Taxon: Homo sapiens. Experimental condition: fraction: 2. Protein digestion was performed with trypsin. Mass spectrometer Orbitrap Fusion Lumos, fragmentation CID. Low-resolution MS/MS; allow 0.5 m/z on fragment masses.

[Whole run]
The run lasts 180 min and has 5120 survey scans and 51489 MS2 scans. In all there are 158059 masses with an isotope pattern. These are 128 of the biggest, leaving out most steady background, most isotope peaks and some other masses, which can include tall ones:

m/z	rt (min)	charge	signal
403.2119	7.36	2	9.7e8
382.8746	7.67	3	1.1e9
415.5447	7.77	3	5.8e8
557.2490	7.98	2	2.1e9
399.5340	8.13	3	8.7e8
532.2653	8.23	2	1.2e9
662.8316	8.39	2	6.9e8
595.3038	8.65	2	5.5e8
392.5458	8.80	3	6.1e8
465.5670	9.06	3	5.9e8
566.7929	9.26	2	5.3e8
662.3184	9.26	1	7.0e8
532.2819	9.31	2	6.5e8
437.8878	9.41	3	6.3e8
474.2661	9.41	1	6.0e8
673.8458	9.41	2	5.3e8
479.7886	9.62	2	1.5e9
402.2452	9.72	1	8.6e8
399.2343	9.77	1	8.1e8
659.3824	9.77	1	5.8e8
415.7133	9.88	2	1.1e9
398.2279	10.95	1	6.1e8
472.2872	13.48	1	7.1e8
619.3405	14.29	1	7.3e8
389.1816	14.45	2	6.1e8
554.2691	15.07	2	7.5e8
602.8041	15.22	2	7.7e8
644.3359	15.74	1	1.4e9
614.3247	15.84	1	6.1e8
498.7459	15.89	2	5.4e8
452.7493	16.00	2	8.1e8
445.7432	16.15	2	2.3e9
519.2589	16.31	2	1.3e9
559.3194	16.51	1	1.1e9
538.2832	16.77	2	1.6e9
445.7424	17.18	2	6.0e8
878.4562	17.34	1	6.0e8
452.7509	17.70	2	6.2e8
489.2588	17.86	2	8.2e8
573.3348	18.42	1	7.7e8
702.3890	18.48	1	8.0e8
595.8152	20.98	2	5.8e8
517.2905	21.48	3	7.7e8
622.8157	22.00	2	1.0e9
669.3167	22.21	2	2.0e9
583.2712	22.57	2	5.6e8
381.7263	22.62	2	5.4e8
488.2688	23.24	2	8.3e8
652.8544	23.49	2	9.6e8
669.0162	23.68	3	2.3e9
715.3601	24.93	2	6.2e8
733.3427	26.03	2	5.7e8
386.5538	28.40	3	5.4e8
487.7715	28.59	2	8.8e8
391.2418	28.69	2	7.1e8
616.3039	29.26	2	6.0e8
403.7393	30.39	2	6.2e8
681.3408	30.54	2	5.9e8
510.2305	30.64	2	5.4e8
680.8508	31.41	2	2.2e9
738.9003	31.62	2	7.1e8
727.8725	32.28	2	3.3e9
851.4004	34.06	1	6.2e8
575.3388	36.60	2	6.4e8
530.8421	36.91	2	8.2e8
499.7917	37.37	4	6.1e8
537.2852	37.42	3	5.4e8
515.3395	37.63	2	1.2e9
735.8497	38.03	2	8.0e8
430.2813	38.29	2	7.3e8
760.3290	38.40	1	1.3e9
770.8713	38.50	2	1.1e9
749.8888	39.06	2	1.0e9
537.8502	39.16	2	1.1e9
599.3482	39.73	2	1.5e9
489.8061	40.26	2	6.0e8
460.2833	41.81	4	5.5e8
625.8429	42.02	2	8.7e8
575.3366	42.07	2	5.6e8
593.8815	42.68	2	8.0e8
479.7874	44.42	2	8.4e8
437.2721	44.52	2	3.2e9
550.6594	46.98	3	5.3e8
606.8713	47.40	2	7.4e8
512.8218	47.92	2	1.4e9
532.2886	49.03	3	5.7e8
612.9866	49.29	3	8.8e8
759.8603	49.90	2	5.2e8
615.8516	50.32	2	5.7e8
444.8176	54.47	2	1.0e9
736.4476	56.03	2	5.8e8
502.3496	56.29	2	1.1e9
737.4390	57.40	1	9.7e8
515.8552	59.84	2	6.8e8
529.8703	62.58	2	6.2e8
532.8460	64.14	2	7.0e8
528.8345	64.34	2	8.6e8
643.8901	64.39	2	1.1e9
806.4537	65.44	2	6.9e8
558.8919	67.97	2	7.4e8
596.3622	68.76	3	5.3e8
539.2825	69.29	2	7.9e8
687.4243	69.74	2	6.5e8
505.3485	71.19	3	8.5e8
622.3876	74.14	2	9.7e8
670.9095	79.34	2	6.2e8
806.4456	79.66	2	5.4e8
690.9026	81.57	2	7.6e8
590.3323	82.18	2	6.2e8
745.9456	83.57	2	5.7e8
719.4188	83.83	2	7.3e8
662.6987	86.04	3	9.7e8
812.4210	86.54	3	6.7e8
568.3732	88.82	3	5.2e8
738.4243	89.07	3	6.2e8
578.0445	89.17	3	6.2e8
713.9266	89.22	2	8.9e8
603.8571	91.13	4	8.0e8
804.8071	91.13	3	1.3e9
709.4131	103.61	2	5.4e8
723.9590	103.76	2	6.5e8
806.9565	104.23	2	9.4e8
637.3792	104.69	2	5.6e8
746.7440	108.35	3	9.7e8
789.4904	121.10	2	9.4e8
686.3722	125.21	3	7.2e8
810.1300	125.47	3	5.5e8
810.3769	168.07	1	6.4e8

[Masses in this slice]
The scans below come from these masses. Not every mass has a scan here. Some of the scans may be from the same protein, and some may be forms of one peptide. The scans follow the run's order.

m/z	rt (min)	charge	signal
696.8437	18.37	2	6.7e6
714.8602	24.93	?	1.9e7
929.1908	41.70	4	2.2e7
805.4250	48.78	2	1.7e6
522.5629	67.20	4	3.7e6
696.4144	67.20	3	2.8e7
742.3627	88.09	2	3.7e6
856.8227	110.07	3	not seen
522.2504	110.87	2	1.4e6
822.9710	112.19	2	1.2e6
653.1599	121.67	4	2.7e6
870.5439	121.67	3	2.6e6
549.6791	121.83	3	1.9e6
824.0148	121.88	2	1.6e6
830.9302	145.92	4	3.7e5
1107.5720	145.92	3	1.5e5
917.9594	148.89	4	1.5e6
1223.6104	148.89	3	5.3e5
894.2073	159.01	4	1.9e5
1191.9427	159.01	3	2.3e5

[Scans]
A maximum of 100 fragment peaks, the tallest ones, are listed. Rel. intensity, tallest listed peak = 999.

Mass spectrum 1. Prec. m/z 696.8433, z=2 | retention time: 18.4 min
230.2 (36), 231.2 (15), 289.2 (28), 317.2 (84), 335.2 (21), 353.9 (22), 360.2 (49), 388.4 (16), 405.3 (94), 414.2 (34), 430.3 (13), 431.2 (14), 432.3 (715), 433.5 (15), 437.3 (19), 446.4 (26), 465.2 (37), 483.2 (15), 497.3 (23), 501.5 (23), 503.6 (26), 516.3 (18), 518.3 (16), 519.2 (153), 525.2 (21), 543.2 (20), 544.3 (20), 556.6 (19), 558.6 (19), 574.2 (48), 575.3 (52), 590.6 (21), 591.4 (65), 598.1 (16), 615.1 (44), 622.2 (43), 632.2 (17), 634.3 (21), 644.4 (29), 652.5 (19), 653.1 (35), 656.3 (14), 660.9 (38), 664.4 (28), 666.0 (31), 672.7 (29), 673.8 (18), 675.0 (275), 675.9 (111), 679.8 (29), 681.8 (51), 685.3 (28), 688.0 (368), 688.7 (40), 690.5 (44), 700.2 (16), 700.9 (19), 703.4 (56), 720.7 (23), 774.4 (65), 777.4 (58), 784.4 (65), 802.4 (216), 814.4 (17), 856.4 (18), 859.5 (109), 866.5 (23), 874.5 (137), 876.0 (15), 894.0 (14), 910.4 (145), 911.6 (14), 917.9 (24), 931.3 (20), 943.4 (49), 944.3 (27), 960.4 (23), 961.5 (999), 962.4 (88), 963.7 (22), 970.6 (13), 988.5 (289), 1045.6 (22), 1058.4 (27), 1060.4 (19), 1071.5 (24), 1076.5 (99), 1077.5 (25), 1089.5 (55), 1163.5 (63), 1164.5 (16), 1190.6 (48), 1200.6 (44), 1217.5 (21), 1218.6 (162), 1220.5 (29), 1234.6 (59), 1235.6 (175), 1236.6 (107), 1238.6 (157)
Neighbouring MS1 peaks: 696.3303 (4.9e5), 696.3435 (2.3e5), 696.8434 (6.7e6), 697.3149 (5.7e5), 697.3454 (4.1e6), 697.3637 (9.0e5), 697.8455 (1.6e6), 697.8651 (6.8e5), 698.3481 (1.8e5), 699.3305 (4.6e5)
Best match: (+229.16)-SDSPSVGETER
How sure: very high, 99%
Protein: Poly(A) polymerase gamma (PAPOLG, Q9BWT3)
Marked peaks:
405.3: y3
591.4: y5
690.5: y6
777.4: y7
874.5: y8
961.5: y9
1076.5: y10
317.2: b1
432.3: b2
519.2: b3
703.4: b5
802.4: b6
859.5: b7
988.5: b8
1089.5: b9
1218.6: b10
574.2: y5-NH3
943.4: y9-H2O
1058.4: y10-H2O
414.2: b2-H2O
685.3: b5-H2O
784.4: b6-H2O
1071.5: b9-H2O
1200.6: b10-H2O
289.2: a1
1190.6: a10
688.0: prec-H2O++
944.3: y9-H2O M+1
962.4: y9 M+1
1077.5: y10 M+1

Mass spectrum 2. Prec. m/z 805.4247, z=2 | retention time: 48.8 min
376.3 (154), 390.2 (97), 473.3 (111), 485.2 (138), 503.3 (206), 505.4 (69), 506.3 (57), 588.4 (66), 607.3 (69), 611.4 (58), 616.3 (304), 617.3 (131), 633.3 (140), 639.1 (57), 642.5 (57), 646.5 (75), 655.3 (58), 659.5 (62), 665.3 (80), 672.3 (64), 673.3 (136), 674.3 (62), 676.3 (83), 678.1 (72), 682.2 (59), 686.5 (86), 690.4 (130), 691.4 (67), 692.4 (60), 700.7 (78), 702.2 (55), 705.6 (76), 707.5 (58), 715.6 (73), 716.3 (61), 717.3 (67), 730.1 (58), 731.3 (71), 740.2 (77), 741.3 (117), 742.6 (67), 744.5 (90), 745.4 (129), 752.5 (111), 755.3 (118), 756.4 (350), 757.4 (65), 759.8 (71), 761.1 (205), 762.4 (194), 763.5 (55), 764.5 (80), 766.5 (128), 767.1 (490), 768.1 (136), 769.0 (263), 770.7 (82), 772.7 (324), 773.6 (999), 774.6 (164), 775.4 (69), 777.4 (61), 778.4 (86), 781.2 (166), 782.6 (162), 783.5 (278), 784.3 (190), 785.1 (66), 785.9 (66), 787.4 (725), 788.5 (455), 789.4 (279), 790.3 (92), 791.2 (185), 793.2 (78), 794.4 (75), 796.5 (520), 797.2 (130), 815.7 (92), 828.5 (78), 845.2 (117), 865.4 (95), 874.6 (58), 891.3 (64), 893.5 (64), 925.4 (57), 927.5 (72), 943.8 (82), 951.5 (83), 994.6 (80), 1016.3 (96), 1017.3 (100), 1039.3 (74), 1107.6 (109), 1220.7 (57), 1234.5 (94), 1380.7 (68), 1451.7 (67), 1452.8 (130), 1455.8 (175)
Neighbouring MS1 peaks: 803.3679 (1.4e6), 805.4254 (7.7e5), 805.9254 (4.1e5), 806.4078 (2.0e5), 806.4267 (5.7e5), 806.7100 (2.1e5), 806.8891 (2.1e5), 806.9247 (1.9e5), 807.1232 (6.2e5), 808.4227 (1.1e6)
Best match: (+229.16)-C(+57.02)INQSIC(+57.02)EK(+229.16)
How sure: high, 90%
Protein: Attractin (ATRN, O75882)
Marked peaks:
376.3: y1
505.4: y2
665.3: y3
778.4: y4
865.4: y5
1107.6: y7
1220.7: y8
390.2: b1
503.3: b2
745.4: b4
1234.5: b8
485.2: b2-H2O
927.5: b6-H2O
796.5: prec-H2O++

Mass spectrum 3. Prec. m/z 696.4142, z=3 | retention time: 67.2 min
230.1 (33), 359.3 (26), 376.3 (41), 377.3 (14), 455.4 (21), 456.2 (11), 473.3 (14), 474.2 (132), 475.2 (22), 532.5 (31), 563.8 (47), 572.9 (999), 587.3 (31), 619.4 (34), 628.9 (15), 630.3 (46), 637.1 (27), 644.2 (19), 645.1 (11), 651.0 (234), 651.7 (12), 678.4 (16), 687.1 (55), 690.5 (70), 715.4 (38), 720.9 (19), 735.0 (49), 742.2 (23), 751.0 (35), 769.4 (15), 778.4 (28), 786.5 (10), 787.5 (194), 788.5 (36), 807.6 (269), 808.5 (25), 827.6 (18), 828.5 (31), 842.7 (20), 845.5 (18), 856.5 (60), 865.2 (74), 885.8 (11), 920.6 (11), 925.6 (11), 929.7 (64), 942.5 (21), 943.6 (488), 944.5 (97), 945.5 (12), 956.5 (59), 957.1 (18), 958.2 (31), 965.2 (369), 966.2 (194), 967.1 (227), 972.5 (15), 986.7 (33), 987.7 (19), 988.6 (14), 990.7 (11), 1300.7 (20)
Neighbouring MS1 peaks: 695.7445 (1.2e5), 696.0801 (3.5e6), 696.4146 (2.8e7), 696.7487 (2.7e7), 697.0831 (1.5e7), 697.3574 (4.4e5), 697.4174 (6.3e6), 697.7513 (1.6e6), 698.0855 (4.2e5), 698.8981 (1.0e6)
Best match: (+229.16)-EDLQLDK(+229.16)PASGVK(+229.16)
How sure: very high, 99%
Protein: General transcription factor II-I (GTF2I, P78347)
Marked peaks:
376.3: y1
532.5: y3
619.4: y4
690.5: y5
787.5: y6
572.9: y7++
630.3: y8++
687.1: y9++
751.0: y10++
807.6: y11++
865.2: y12++
359.3: b1
474.2: b2
587.3: b3
715.4: b4
828.5: b5
943.6: b6
1300.7: b7
651.0: b7++
735.0: b9++
778.4: b10++
377.3: y1 M+1
475.2: b2 M+1
788.5: y6 M+1
944.5: b6 M+1

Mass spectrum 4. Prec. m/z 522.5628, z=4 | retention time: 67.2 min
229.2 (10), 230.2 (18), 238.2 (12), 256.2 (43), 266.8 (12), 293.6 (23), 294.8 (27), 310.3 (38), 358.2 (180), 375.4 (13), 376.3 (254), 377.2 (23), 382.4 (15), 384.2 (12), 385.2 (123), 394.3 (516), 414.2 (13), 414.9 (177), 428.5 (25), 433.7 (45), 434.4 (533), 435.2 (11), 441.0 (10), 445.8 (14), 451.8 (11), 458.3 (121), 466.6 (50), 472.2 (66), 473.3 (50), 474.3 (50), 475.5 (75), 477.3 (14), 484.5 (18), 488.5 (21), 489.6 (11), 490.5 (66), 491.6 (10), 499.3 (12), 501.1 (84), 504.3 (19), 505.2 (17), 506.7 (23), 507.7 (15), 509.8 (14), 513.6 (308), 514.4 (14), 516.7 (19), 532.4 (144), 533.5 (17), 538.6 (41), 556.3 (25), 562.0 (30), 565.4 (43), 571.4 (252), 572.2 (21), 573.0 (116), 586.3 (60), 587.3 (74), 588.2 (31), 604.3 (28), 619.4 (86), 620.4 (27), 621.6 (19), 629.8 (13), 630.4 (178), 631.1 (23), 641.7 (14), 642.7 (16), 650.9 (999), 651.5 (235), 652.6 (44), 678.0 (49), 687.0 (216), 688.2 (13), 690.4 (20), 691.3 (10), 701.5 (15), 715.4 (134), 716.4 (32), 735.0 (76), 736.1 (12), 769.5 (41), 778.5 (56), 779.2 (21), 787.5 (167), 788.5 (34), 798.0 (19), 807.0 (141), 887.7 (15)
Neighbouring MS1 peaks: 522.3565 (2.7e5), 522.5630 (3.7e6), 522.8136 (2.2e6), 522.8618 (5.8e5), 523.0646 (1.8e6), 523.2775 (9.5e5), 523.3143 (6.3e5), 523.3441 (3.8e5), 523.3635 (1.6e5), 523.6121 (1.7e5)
The same neutral mass as scan 3, in a different charge state and at about the same time. The peaks in common include that scan's b10++, y1, y3, y4, y6, y7++, y8++ and y9++.
Best match: (+229.16)-EDLQLDK(+229.16)PASGVK(+229.16)
How sure: very high, 99%
Protein: General transcription factor II-I (GTF2I, P78347)
Marked peaks:
376.3: y1
532.4: y3
619.4: y4
310.3: y4++
787.5: y6
394.3: y6++
573.0: y7++
630.4: y8++
687.0: y9++
501.1: y10+++
587.3: b3
715.4: b4
650.9: b7++
735.0: b9++
778.5: b10++
807.0: b11++
385.2: y6-H2O++
358.2: y1-H2O or b4++
458.3: y2-NH3 or y9+++
377.2: y1 M+1
533.5: y3 M+1
588.2: b3 M+1
620.4: y4 M+1
716.4: b4 M+1
788.5: y6 M+1

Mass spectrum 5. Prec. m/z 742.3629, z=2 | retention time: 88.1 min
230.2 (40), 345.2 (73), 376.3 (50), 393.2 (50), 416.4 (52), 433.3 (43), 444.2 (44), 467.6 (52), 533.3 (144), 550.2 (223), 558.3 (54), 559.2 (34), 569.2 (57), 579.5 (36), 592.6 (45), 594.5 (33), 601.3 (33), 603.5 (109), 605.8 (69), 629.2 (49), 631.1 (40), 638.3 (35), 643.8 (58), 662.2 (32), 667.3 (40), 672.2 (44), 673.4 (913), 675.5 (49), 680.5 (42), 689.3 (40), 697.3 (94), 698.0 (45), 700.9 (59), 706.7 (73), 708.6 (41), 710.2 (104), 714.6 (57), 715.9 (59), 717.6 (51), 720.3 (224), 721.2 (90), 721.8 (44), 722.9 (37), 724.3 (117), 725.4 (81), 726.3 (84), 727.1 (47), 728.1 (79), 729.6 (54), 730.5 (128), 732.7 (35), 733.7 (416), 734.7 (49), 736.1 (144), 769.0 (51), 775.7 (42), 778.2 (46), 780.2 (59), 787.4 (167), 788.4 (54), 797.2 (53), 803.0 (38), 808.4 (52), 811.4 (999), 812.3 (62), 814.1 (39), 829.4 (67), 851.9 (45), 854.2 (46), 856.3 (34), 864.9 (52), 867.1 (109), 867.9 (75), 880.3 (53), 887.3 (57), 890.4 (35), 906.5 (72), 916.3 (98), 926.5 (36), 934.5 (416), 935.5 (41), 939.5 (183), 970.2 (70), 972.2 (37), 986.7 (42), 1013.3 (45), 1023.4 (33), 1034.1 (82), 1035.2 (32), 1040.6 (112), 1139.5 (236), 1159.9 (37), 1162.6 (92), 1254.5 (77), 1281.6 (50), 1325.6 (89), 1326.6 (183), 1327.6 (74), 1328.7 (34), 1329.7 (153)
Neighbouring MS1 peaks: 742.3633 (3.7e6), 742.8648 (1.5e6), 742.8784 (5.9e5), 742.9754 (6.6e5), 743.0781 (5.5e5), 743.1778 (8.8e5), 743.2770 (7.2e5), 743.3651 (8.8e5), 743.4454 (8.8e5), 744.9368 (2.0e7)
Best match: (+229.16)-DVNDNFPMFR
How sure: very high, 99%
Protein: Desmoglein-3 (DSG3, P32926)
Marked peaks:
550.2: y4
697.3: y5
811.4: y6
926.5: y7
1040.6: y8
1139.5: y9
345.2: b1
444.2: b2
558.3: b3
673.4: b4
787.4: b5
934.5: b6
1162.6: b8
533.3: y4-NH3
1023.4: y8-NH3
916.3: b6-H2O
416.4: a2
733.7: prec-H2O++
788.4: b5 M+1
812.3: y6 M+1
935.5: b6 M+1

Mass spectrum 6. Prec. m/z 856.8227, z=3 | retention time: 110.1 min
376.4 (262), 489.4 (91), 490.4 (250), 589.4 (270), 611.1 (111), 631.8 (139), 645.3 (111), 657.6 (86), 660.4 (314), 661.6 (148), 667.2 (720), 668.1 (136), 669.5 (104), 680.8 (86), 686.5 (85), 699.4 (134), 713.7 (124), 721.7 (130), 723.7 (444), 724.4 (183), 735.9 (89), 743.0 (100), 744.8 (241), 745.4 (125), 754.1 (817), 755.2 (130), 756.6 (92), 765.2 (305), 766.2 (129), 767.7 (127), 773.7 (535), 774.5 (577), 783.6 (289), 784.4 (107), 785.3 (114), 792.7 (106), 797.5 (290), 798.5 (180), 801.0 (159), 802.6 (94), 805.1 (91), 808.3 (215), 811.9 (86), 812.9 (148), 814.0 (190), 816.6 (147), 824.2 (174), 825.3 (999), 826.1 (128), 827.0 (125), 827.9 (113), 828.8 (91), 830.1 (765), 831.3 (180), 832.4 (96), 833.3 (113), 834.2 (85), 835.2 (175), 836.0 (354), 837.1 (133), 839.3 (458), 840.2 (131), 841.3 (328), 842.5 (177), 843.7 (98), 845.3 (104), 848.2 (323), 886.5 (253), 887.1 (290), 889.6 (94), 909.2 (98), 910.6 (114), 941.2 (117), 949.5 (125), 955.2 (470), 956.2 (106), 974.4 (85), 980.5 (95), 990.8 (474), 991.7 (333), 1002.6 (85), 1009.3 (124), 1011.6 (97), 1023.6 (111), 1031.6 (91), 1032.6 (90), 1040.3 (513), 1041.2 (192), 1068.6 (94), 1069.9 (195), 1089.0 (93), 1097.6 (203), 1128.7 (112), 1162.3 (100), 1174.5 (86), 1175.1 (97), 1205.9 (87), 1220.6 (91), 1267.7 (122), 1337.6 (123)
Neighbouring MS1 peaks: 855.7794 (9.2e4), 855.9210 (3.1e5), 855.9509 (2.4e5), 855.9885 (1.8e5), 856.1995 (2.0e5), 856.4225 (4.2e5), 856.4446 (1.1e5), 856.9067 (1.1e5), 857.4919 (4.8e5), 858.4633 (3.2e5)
Best match: (+229.16)-K(+229.16)WDTC(+57.02)APEVILHAVGGK(+229.16)
How sure: very high, 99%
Protein: 3'(2'),5'-bisphosphate nucleotidase 1 (BPNT1, O95861)
Marked peaks:
376.4: y1
490.4: y3
589.4: y4
660.4: y5
797.5: y6
910.6: y7
1023.6: y8
841.3: y14++
1220.6: b6
611.1: b6++
723.7: b8++
773.7: b9++
830.1: b10++
886.5: b11++
955.2: b12++
990.8: b13++
1040.3: b14++
1068.6: b15++
798.5: y6 M+1

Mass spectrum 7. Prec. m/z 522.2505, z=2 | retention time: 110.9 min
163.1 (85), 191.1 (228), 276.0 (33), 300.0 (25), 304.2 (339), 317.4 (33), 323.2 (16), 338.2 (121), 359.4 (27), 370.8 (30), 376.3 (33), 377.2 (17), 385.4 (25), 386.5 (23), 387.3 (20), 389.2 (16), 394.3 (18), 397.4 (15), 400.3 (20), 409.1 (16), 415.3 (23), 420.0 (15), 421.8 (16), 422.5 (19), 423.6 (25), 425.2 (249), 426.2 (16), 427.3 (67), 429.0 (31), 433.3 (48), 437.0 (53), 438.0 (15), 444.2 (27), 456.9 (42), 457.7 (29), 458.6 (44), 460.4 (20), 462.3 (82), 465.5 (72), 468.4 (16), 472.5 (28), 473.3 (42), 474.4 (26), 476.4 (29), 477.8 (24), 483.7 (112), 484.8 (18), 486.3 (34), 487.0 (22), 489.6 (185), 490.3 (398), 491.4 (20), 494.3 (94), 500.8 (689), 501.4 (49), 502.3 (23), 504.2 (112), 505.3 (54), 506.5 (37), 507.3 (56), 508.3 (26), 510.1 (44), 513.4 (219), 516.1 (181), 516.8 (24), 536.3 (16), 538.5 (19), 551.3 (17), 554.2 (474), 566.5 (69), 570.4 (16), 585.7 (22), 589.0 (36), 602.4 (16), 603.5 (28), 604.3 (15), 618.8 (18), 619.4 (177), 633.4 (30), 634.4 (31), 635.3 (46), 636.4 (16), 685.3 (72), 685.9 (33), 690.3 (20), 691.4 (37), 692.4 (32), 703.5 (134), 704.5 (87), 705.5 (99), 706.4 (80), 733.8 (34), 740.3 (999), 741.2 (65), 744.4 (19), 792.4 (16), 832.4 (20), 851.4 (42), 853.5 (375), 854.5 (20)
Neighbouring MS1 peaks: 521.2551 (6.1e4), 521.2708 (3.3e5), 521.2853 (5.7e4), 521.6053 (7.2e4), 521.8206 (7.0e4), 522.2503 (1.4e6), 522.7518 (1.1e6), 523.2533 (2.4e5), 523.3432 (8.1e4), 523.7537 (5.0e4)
Best match: unknown

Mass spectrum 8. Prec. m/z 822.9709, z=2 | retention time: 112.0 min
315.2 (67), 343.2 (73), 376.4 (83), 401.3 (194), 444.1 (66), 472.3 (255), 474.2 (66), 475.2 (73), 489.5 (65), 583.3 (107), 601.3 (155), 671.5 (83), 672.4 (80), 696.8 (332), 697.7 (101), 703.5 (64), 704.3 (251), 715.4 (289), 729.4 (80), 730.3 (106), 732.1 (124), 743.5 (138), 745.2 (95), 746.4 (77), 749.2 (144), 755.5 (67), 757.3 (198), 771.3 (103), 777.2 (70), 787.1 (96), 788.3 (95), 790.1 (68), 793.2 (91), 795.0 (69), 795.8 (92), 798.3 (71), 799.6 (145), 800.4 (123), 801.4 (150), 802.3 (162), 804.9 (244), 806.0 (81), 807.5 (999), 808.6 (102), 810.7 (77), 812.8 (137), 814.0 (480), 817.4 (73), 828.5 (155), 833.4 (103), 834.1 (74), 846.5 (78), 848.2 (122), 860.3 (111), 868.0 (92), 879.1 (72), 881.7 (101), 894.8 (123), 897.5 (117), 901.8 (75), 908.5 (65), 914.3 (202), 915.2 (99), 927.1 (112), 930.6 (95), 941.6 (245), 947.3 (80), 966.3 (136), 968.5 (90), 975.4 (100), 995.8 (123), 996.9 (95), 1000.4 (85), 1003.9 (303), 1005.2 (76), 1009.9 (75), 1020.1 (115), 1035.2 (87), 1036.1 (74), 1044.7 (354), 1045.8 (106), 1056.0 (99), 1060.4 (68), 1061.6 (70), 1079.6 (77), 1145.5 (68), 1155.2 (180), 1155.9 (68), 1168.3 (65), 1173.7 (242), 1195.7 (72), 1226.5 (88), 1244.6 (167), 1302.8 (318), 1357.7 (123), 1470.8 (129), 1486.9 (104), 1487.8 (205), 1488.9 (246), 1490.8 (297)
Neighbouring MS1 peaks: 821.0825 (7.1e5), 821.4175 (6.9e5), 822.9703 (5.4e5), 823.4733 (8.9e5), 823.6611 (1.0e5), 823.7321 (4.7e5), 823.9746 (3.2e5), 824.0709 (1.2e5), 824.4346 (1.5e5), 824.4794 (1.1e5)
Best match: (+229.16)-IEENILSSELLR
How sure: very high, 99%
Protein: Desmoglein-3 (DSG3, P32926)
Marked peaks:
401.3: y3
704.3: y6
817.4: y7
930.6: y8
1044.7: y9
1173.7: y10
1302.8: y11
343.2: b1
472.3: b2
601.3: b3
715.4: b4
828.5: b5
941.6: b6
1244.6: b9
1357.7: b10
1470.8: b11
583.3: b3-H2O
315.2: a1
814.0: prec-H2O++
1045.8: y9 M+1

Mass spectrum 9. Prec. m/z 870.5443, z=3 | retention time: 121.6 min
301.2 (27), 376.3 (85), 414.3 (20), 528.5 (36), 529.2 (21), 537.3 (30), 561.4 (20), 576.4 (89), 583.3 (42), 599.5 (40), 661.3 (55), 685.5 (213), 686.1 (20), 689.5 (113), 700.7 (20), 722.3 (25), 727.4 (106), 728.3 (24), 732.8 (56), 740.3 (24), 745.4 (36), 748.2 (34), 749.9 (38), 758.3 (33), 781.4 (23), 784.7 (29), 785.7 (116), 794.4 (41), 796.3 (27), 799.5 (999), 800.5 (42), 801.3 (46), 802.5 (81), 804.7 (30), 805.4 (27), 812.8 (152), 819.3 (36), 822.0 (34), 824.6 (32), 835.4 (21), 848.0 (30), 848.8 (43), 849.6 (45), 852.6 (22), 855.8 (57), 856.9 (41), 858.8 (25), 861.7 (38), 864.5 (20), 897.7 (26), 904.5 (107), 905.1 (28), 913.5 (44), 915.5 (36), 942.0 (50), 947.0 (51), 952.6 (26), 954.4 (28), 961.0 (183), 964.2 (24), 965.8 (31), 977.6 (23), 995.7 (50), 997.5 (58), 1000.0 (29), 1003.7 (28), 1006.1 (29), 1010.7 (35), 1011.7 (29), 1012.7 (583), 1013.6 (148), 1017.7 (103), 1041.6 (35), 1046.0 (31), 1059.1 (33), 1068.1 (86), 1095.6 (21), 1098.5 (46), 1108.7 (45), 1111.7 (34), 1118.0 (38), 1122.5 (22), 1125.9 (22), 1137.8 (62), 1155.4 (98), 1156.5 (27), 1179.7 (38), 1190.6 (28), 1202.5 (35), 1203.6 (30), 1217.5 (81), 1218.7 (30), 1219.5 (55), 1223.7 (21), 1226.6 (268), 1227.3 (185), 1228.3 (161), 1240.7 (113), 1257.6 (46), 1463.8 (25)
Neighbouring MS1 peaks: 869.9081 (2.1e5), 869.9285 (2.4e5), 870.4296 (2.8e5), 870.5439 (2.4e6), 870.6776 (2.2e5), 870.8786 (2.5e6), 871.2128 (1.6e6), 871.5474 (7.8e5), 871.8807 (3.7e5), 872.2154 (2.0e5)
Best match: (+229.16)-ALNAQGLDVEK(+229.16)PLILTVK(+229.16)
How sure: very high, 99%
Protein: Desmoglein-3 (DSG3, P32926)
Marked peaks:
376.3: y1
576.4: y3
689.5: y4
802.5: y5
1012.7: y7
685.5: y8++
1041.6: y15++
1155.4: y17++
301.2: b1
414.3: b2
528.5: b3
599.5: b4
727.4: b5
1111.7: b9
1240.7: b10
961.0: b14++
1017.7: b15++
1068.1: b16++
799.5: y10++ or b11++
904.5: b13++ or y12-H2O++
728.3: b5 M+1
1013.6: y7 M+1

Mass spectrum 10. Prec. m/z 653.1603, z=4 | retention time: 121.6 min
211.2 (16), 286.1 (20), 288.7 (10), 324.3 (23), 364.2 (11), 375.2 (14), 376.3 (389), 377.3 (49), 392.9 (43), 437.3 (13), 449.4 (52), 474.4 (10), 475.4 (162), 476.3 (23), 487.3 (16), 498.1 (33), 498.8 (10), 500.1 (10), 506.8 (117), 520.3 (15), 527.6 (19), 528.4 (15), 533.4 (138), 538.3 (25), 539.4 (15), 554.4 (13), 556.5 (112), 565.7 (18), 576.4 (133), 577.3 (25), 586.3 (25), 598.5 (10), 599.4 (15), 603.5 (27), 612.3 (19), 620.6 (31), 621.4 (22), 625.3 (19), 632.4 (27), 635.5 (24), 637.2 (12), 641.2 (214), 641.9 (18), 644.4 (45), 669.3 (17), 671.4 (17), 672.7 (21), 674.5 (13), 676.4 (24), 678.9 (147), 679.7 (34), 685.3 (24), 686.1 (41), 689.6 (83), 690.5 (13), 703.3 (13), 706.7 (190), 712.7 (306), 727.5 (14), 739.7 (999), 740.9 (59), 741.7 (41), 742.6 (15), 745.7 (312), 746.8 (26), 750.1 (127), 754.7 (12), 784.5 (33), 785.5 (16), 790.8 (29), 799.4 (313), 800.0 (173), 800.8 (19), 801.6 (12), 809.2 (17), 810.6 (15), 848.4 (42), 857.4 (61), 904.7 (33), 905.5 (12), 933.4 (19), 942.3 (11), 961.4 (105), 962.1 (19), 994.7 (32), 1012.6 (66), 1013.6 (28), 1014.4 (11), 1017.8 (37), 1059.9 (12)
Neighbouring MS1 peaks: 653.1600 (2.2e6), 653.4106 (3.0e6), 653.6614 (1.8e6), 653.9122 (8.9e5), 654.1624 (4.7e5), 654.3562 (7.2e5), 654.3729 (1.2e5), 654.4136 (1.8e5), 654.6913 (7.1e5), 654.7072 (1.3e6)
Same neutral mass as scan 9, in a different charge state and at about the same time. Shared peaks include that scan's b14++, b15++, y1, y3 and y4.
Best match: (+229.16)-ALNAQGLDVEK(+229.16)PLILTVK(+229.16)
How sure: very high, 99%
Protein: Desmoglein-3 (DSG3, P32926)
Marked peaks:
376.3: y1
475.4: y2
576.4: y3
689.6: y4
750.1: y9++
533.4: y10+++
784.5: b6
556.5: b9++
961.4: b14++
1017.8: b15++
506.8: y7++ or b8++
799.4: b11++ or y10++
377.3: y1 M+1
476.3: y2 M+1
577.3: y3 M+1
690.5: y4 M+1
785.5: b6 M+1

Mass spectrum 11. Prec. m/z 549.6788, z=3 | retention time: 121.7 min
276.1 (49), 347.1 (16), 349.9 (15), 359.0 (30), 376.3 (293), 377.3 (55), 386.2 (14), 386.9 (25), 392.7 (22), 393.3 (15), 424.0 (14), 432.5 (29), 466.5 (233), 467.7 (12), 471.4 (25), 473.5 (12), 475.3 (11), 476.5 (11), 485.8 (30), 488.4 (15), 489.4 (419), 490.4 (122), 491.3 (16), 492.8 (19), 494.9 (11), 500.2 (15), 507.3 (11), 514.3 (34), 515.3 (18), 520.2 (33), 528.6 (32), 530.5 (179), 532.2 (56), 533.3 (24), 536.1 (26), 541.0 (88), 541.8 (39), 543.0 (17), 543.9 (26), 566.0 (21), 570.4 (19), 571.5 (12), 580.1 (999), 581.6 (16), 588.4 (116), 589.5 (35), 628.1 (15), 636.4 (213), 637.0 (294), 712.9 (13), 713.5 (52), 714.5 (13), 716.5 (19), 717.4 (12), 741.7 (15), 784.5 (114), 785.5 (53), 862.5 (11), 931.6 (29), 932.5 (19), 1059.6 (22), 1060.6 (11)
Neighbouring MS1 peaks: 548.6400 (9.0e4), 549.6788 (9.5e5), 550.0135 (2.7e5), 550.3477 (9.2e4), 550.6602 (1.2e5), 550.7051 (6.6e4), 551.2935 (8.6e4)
Best match: (+229.16)-QELLAFQVLK(+229.16)
How sure: very high, 99%
Protein: Isoform 2 of Phosphatidylinositol 4-kinase beta (PI4KB, Q9UBF8-2) (or a close relative)
Marked peaks:
376.3: y1
489.4: y2
588.4: y3
359.0: y4++
432.5: y5++
713.5: b4
784.5: b5
392.7: b5++
931.6: b6
466.5: b6++
1059.6: b7
530.5: b7++
580.1: b8++
471.4: y2-H2O
636.4: b9++ or y9-H2O++
377.3: y1 M+1
490.4: y2 M+1
589.5: y3 M+1
714.5: b4 M+1
785.5: b5 M+1
932.5: b6 M+1
1060.6: b7 M+1

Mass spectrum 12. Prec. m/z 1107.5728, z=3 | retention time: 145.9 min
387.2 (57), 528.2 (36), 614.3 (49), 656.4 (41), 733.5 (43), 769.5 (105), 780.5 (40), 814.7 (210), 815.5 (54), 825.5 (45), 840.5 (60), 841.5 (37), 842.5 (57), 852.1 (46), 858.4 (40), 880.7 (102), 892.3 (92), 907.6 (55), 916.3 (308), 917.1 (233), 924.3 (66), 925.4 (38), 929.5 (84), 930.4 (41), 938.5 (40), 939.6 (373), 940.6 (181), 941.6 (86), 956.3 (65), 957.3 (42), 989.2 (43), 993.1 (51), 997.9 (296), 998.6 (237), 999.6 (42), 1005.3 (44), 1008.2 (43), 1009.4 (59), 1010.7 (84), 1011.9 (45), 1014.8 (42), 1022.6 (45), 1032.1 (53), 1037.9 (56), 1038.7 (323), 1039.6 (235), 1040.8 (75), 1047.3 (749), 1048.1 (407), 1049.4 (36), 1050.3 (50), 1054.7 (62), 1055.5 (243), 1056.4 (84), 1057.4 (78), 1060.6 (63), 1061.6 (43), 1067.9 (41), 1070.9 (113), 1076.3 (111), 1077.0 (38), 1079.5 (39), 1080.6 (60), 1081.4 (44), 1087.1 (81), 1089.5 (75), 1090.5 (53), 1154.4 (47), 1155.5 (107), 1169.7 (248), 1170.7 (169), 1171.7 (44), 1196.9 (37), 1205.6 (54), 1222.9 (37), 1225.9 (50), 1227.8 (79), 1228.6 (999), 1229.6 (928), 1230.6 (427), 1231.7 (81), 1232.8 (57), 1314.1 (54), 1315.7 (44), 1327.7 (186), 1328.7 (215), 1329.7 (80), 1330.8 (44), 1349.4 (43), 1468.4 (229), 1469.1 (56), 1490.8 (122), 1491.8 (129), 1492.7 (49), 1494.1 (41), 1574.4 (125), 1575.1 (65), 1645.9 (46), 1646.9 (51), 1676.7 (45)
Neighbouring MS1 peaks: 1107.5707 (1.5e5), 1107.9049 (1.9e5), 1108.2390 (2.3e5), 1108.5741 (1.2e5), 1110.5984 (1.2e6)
Best match: (+229.16)-NIAQIAVVMGSC(+57.02)TAGGAYVPAMADENIIVR
How sure: very high, 99%
Protein: Methylcrotonoyl-CoA carboxylase beta chain, mitochondrial (MCCC2, Q9HCC0)
Marked peaks:
858.4: y7
929.5: y8
1060.6: y9
1228.6: y11
1327.7: y12
1490.8: y13
1076.3: y21++
656.4: b4
769.5: b5
840.5: b6
939.6: b7
1038.7: b8
1169.7: b9
1645.9: b14
852.1: b15++
880.7: b16++
916.3: b17++
997.9: b18++
1047.3: b19++
1010.7: a8
930.4: y8 M+1
940.6: b7 M+1
1039.6: b8 M+1
1061.6: y9 M+1
1170.7: b9 M+1
1229.6: y11 M+1
1491.8: y13 M+1
1646.9: b14 M+1

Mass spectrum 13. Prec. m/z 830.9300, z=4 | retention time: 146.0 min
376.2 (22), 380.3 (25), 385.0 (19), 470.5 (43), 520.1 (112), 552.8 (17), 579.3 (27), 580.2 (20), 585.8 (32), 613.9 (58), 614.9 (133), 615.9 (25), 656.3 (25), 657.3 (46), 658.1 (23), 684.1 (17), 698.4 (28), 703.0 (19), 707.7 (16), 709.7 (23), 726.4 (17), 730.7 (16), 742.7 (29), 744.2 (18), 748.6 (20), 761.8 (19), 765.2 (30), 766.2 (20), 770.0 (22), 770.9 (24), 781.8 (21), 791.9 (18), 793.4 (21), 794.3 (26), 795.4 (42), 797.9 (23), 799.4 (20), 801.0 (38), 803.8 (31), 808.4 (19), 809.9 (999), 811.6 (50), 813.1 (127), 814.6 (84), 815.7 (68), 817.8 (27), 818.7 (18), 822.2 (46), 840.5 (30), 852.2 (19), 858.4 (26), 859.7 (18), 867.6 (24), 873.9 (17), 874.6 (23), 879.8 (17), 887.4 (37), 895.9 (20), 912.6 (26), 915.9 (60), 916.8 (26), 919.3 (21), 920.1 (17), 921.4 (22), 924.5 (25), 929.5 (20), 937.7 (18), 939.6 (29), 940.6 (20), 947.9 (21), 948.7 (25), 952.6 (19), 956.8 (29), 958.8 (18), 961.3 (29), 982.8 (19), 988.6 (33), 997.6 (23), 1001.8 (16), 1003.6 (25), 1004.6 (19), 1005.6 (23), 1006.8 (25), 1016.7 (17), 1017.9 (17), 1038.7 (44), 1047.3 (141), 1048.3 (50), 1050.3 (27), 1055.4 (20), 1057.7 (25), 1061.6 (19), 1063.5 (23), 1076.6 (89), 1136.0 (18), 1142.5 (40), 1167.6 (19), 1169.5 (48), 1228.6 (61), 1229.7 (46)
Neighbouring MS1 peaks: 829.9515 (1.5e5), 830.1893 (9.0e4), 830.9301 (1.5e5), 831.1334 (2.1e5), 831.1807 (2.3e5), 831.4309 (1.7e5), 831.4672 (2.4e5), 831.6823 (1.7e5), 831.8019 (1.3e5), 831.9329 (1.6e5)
The same neutral mass as scan 12, in a different charge state and at about the same time. The peaks in common include that scan's b4, b7, b8, b19++, y7, y11 and y21++.
Best match: (+229.16)-NIAQIAVVMGSC(+57.02)TAGGAYVPAMADENIIVR
How sure: high, 90%
Protein: Methylcrotonoyl-CoA carboxylase beta chain, mitochondrial (MCCC2, Q9HCC0)
Marked peaks:
858.4: y7
1228.6: y11
614.9: y11++
809.9: y15++
924.5: y18++
1076.6: y21++
656.3: b4
939.6: b7
1038.7: b8
520.1: b8++
1047.3: b19++
814.6: b14-H2O++
940.6: b7 M+1
1229.7: y11 M+1

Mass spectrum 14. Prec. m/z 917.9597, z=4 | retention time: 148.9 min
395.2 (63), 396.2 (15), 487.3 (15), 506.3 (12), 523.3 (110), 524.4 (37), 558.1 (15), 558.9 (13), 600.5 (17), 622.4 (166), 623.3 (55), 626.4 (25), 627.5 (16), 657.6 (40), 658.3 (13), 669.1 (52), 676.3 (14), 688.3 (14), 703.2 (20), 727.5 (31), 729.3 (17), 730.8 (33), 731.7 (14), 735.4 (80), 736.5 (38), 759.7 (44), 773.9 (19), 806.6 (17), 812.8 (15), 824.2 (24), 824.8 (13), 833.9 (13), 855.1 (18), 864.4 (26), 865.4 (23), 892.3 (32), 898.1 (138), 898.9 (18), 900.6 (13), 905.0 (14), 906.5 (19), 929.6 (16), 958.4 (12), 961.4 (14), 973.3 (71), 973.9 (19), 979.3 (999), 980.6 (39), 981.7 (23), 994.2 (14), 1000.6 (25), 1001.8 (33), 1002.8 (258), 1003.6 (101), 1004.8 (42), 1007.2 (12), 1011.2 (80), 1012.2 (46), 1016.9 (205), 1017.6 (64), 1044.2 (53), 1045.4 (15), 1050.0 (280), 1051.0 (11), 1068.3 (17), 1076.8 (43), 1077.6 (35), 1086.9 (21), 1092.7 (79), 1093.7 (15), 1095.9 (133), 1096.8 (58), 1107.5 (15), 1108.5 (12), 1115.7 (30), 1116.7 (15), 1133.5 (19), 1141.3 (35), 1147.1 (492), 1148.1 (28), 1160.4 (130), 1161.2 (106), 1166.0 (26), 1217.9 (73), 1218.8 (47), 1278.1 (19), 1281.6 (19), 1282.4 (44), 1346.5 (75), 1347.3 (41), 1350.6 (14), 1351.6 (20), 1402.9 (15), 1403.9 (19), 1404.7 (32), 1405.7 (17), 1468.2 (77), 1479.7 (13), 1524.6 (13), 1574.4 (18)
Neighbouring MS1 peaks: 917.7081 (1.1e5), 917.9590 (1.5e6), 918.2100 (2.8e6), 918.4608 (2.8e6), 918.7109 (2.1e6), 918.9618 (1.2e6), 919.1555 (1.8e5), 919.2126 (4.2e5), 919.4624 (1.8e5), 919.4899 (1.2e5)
Best match: (+229.16)-LGLLTSDADC(+57.02)EIEK(+229.16)WEDQENEIVQYGR
How sure: very high, 99%
Protein: Alpha-catulin (CTNNAL1, Q9UBT7)
Marked peaks:
395.2: y3
523.3: y4
622.4: y5
735.4: y6
864.4: y7
1076.8: y15++
626.4: b4
727.5: b5
1000.6: b8
1115.7: b9
1404.7: b11
1002.8: b14++
1095.9: b15++
1160.4: b16++
1346.5: b19++
396.2: y3 M+1
524.4: y4 M+1
623.3: y5 M+1
736.5: y6 M+1
1116.7: b9 M+1
1405.7: b11 M+1

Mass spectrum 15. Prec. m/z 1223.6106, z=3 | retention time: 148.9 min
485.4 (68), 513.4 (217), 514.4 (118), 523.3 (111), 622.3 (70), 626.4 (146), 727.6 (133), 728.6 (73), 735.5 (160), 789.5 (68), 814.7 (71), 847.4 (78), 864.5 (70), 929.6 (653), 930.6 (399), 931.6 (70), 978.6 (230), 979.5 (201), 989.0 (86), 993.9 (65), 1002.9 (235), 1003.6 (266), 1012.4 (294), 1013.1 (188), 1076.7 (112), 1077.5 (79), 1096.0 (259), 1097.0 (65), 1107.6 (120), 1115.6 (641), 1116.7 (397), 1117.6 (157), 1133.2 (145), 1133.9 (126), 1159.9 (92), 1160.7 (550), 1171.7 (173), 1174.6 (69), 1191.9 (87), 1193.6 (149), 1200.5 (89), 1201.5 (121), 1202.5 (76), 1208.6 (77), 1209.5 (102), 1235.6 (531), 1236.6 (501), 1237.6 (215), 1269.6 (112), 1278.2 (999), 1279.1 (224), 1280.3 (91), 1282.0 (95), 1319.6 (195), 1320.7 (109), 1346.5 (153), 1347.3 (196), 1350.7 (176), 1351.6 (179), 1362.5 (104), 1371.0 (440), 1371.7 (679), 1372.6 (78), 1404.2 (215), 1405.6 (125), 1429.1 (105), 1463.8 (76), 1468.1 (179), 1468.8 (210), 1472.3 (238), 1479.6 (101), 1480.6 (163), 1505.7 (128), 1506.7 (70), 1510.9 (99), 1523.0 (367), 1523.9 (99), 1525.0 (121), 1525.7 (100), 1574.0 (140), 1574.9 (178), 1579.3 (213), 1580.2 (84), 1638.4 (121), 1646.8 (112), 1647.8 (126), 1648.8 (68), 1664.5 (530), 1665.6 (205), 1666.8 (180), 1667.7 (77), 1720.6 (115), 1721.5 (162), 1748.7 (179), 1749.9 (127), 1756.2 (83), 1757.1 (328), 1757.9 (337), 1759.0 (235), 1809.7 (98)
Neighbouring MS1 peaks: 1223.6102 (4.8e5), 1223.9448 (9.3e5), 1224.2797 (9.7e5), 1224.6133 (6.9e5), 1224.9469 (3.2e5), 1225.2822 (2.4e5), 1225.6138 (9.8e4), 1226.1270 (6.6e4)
Same neutral mass as scan 14, in a different charge state and at about the same time. The peaks in common include scan 14's b5, b9, b15++, y4, y5, y6, y7 and y15++.
Best match: (+229.16)-LGLLTSDADC(+57.02)EIEK(+229.16)WEDQENEIVQYGR
How sure: very high, 99%
Protein: Alpha-catulin (CTNNAL1, Q9UBT7)
Marked peaks:
523.3: y4
622.3: y5
735.5: y6
864.5: y7
978.6: y8
1107.6: y9
1235.6: y10
1350.7: y11
1479.6: y12
1012.4: y14++
1076.7: y15++
1133.2: y16++
1371.0: y20++
513.4: b3
626.4: b4
727.6: b5
814.7: b6
929.6: b7
1115.6: b9
1646.8: b13
1096.0: b15++
1282.0: b18++
1468.1: b21++
1574.0: b23++
847.4: y7-NH3
1208.6: b17-H2O++
485.4: a3
728.6: b5 M+1
930.6: b7 M+1
1116.7: b9 M+1
1236.6: y10 M+1
1351.6: y11 M+1

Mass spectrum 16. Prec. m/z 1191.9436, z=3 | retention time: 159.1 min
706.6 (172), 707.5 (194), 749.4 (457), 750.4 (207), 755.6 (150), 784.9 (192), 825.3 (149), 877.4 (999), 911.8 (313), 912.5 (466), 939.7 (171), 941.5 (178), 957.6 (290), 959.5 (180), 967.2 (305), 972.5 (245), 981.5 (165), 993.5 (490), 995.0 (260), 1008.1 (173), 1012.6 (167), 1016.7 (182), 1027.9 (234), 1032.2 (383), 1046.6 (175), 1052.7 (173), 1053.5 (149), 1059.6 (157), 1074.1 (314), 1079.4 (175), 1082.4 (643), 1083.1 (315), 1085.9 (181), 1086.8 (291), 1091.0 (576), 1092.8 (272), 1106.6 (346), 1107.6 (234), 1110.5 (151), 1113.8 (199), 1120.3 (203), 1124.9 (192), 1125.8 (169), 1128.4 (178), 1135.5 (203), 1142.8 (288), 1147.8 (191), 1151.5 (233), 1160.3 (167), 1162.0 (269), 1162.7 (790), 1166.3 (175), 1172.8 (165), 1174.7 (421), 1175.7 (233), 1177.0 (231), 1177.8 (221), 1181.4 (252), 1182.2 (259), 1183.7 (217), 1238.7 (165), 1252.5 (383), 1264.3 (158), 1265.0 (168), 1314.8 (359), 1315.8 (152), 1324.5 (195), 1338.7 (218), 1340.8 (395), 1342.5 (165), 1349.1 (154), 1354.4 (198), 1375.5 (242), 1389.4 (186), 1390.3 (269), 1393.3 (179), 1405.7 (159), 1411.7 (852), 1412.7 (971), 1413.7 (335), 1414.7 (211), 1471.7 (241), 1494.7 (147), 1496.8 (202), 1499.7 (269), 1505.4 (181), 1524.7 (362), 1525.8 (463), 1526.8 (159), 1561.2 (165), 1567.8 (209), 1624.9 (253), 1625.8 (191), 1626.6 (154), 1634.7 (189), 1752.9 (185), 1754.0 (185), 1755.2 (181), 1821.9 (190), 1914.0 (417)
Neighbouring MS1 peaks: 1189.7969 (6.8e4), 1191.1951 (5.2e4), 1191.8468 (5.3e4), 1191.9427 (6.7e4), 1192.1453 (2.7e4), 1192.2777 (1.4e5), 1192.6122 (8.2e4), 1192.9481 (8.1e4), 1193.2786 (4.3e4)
Best match: (+229.16)-LGGYEPLFTMSAQQPSIIPFTAQAYEELSR
How sure: high, 90%
Protein: Piezo-type mechanosensitive ion channel component 1 (PIEZO1, Q92508)
Marked peaks:
1314.8: y11
1411.7: y12
1524.7: y13
1821.9: y16
911.8: y16++
749.4: b5
959.5: b7
1106.6: b8
1338.7: b10
1496.8: b12
1624.9: b13
1752.9: b14
1082.4: b18++
1354.4: b23++
1471.7: b25++
941.5: b7-H2O
1016.7: b17-H2O++
750.4: b5 M+1
1107.6: b8 M+1
1315.8: y11 M+1
1625.8: b13 M+1
1754.0: b14 M+1

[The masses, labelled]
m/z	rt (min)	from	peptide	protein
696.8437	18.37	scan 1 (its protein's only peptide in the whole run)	(+229.16)-SDSPSVGETER	PAPOLG (rests on one peptide)
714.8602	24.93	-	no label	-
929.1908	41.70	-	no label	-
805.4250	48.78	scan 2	(+229.16)-C(+57.02)INQSIC(+57.02)EK(+229.16)	ATRN
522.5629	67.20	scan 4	(+229.16)-EDLQLDK(+229.16)PASGVK(+229.16)	GTF2I
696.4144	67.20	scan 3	(+229.16)-EDLQLDK(+229.16)PASGVK(+229.16)	GTF2I
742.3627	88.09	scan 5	(+229.16)-DVNDNFPMFR	DSG3
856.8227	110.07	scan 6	(+229.16)-K(+229.16)WDTC(+57.02)APEVILHAVGGK(+229.16)	BPNT1
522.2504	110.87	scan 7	no label	-
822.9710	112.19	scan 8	(+229.16)-IEENILSSELLR	DSG3
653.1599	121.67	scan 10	(+229.16)-ALNAQGLDVEK(+229.16)PLILTVK(+229.16)	DSG3
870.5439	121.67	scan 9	(+229.16)-ALNAQGLDVEK(+229.16)PLILTVK(+229.16)	DSG3
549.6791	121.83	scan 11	(+229.16)-QELLAFQVLK(+229.16)	PI4KB (or a close relative)
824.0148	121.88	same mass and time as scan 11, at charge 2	(+229.16)-QELLAFQVLK(+229.16)	PI4KB (or a close relative)
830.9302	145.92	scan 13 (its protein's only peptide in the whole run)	(+229.16)-NIAQIAVVMGSC(+57.02)TAGGAYVPAMADENIIVR	MCCC2 (rests on one peptide)
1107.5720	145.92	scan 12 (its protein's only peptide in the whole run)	(+229.16)-NIAQIAVVMGSC(+57.02)TAGGAYVPAMADENIIVR	MCCC2 (rests on one peptide)
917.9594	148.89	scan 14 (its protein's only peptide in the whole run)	(+229.16)-LGLLTSDADC(+57.02)EIEK(+229.16)WEDQENEIVQYGR	CTNNAL1 (rests on one peptide)
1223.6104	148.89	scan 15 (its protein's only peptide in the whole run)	(+229.16)-LGLLTSDADC(+57.02)EIEK(+229.16)WEDQENEIVQYGR	CTNNAL1 (rests on one peptide)
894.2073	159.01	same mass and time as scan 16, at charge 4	(+229.16)-LGGYEPLFTMSAQQPSIIPFTAQAYEELSR	PIEZO1
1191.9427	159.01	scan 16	(+229.16)-LGGYEPLFTMSAQQPSIIPFTAQAYEELSR	PIEZO1

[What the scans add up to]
- Scans 5, 8, 9 and 10: 3 peptides of Desmoglein-3 (DSG3, P32926). These scans cover residues 129-146, 259-268 and 276-287 of its 999 residues.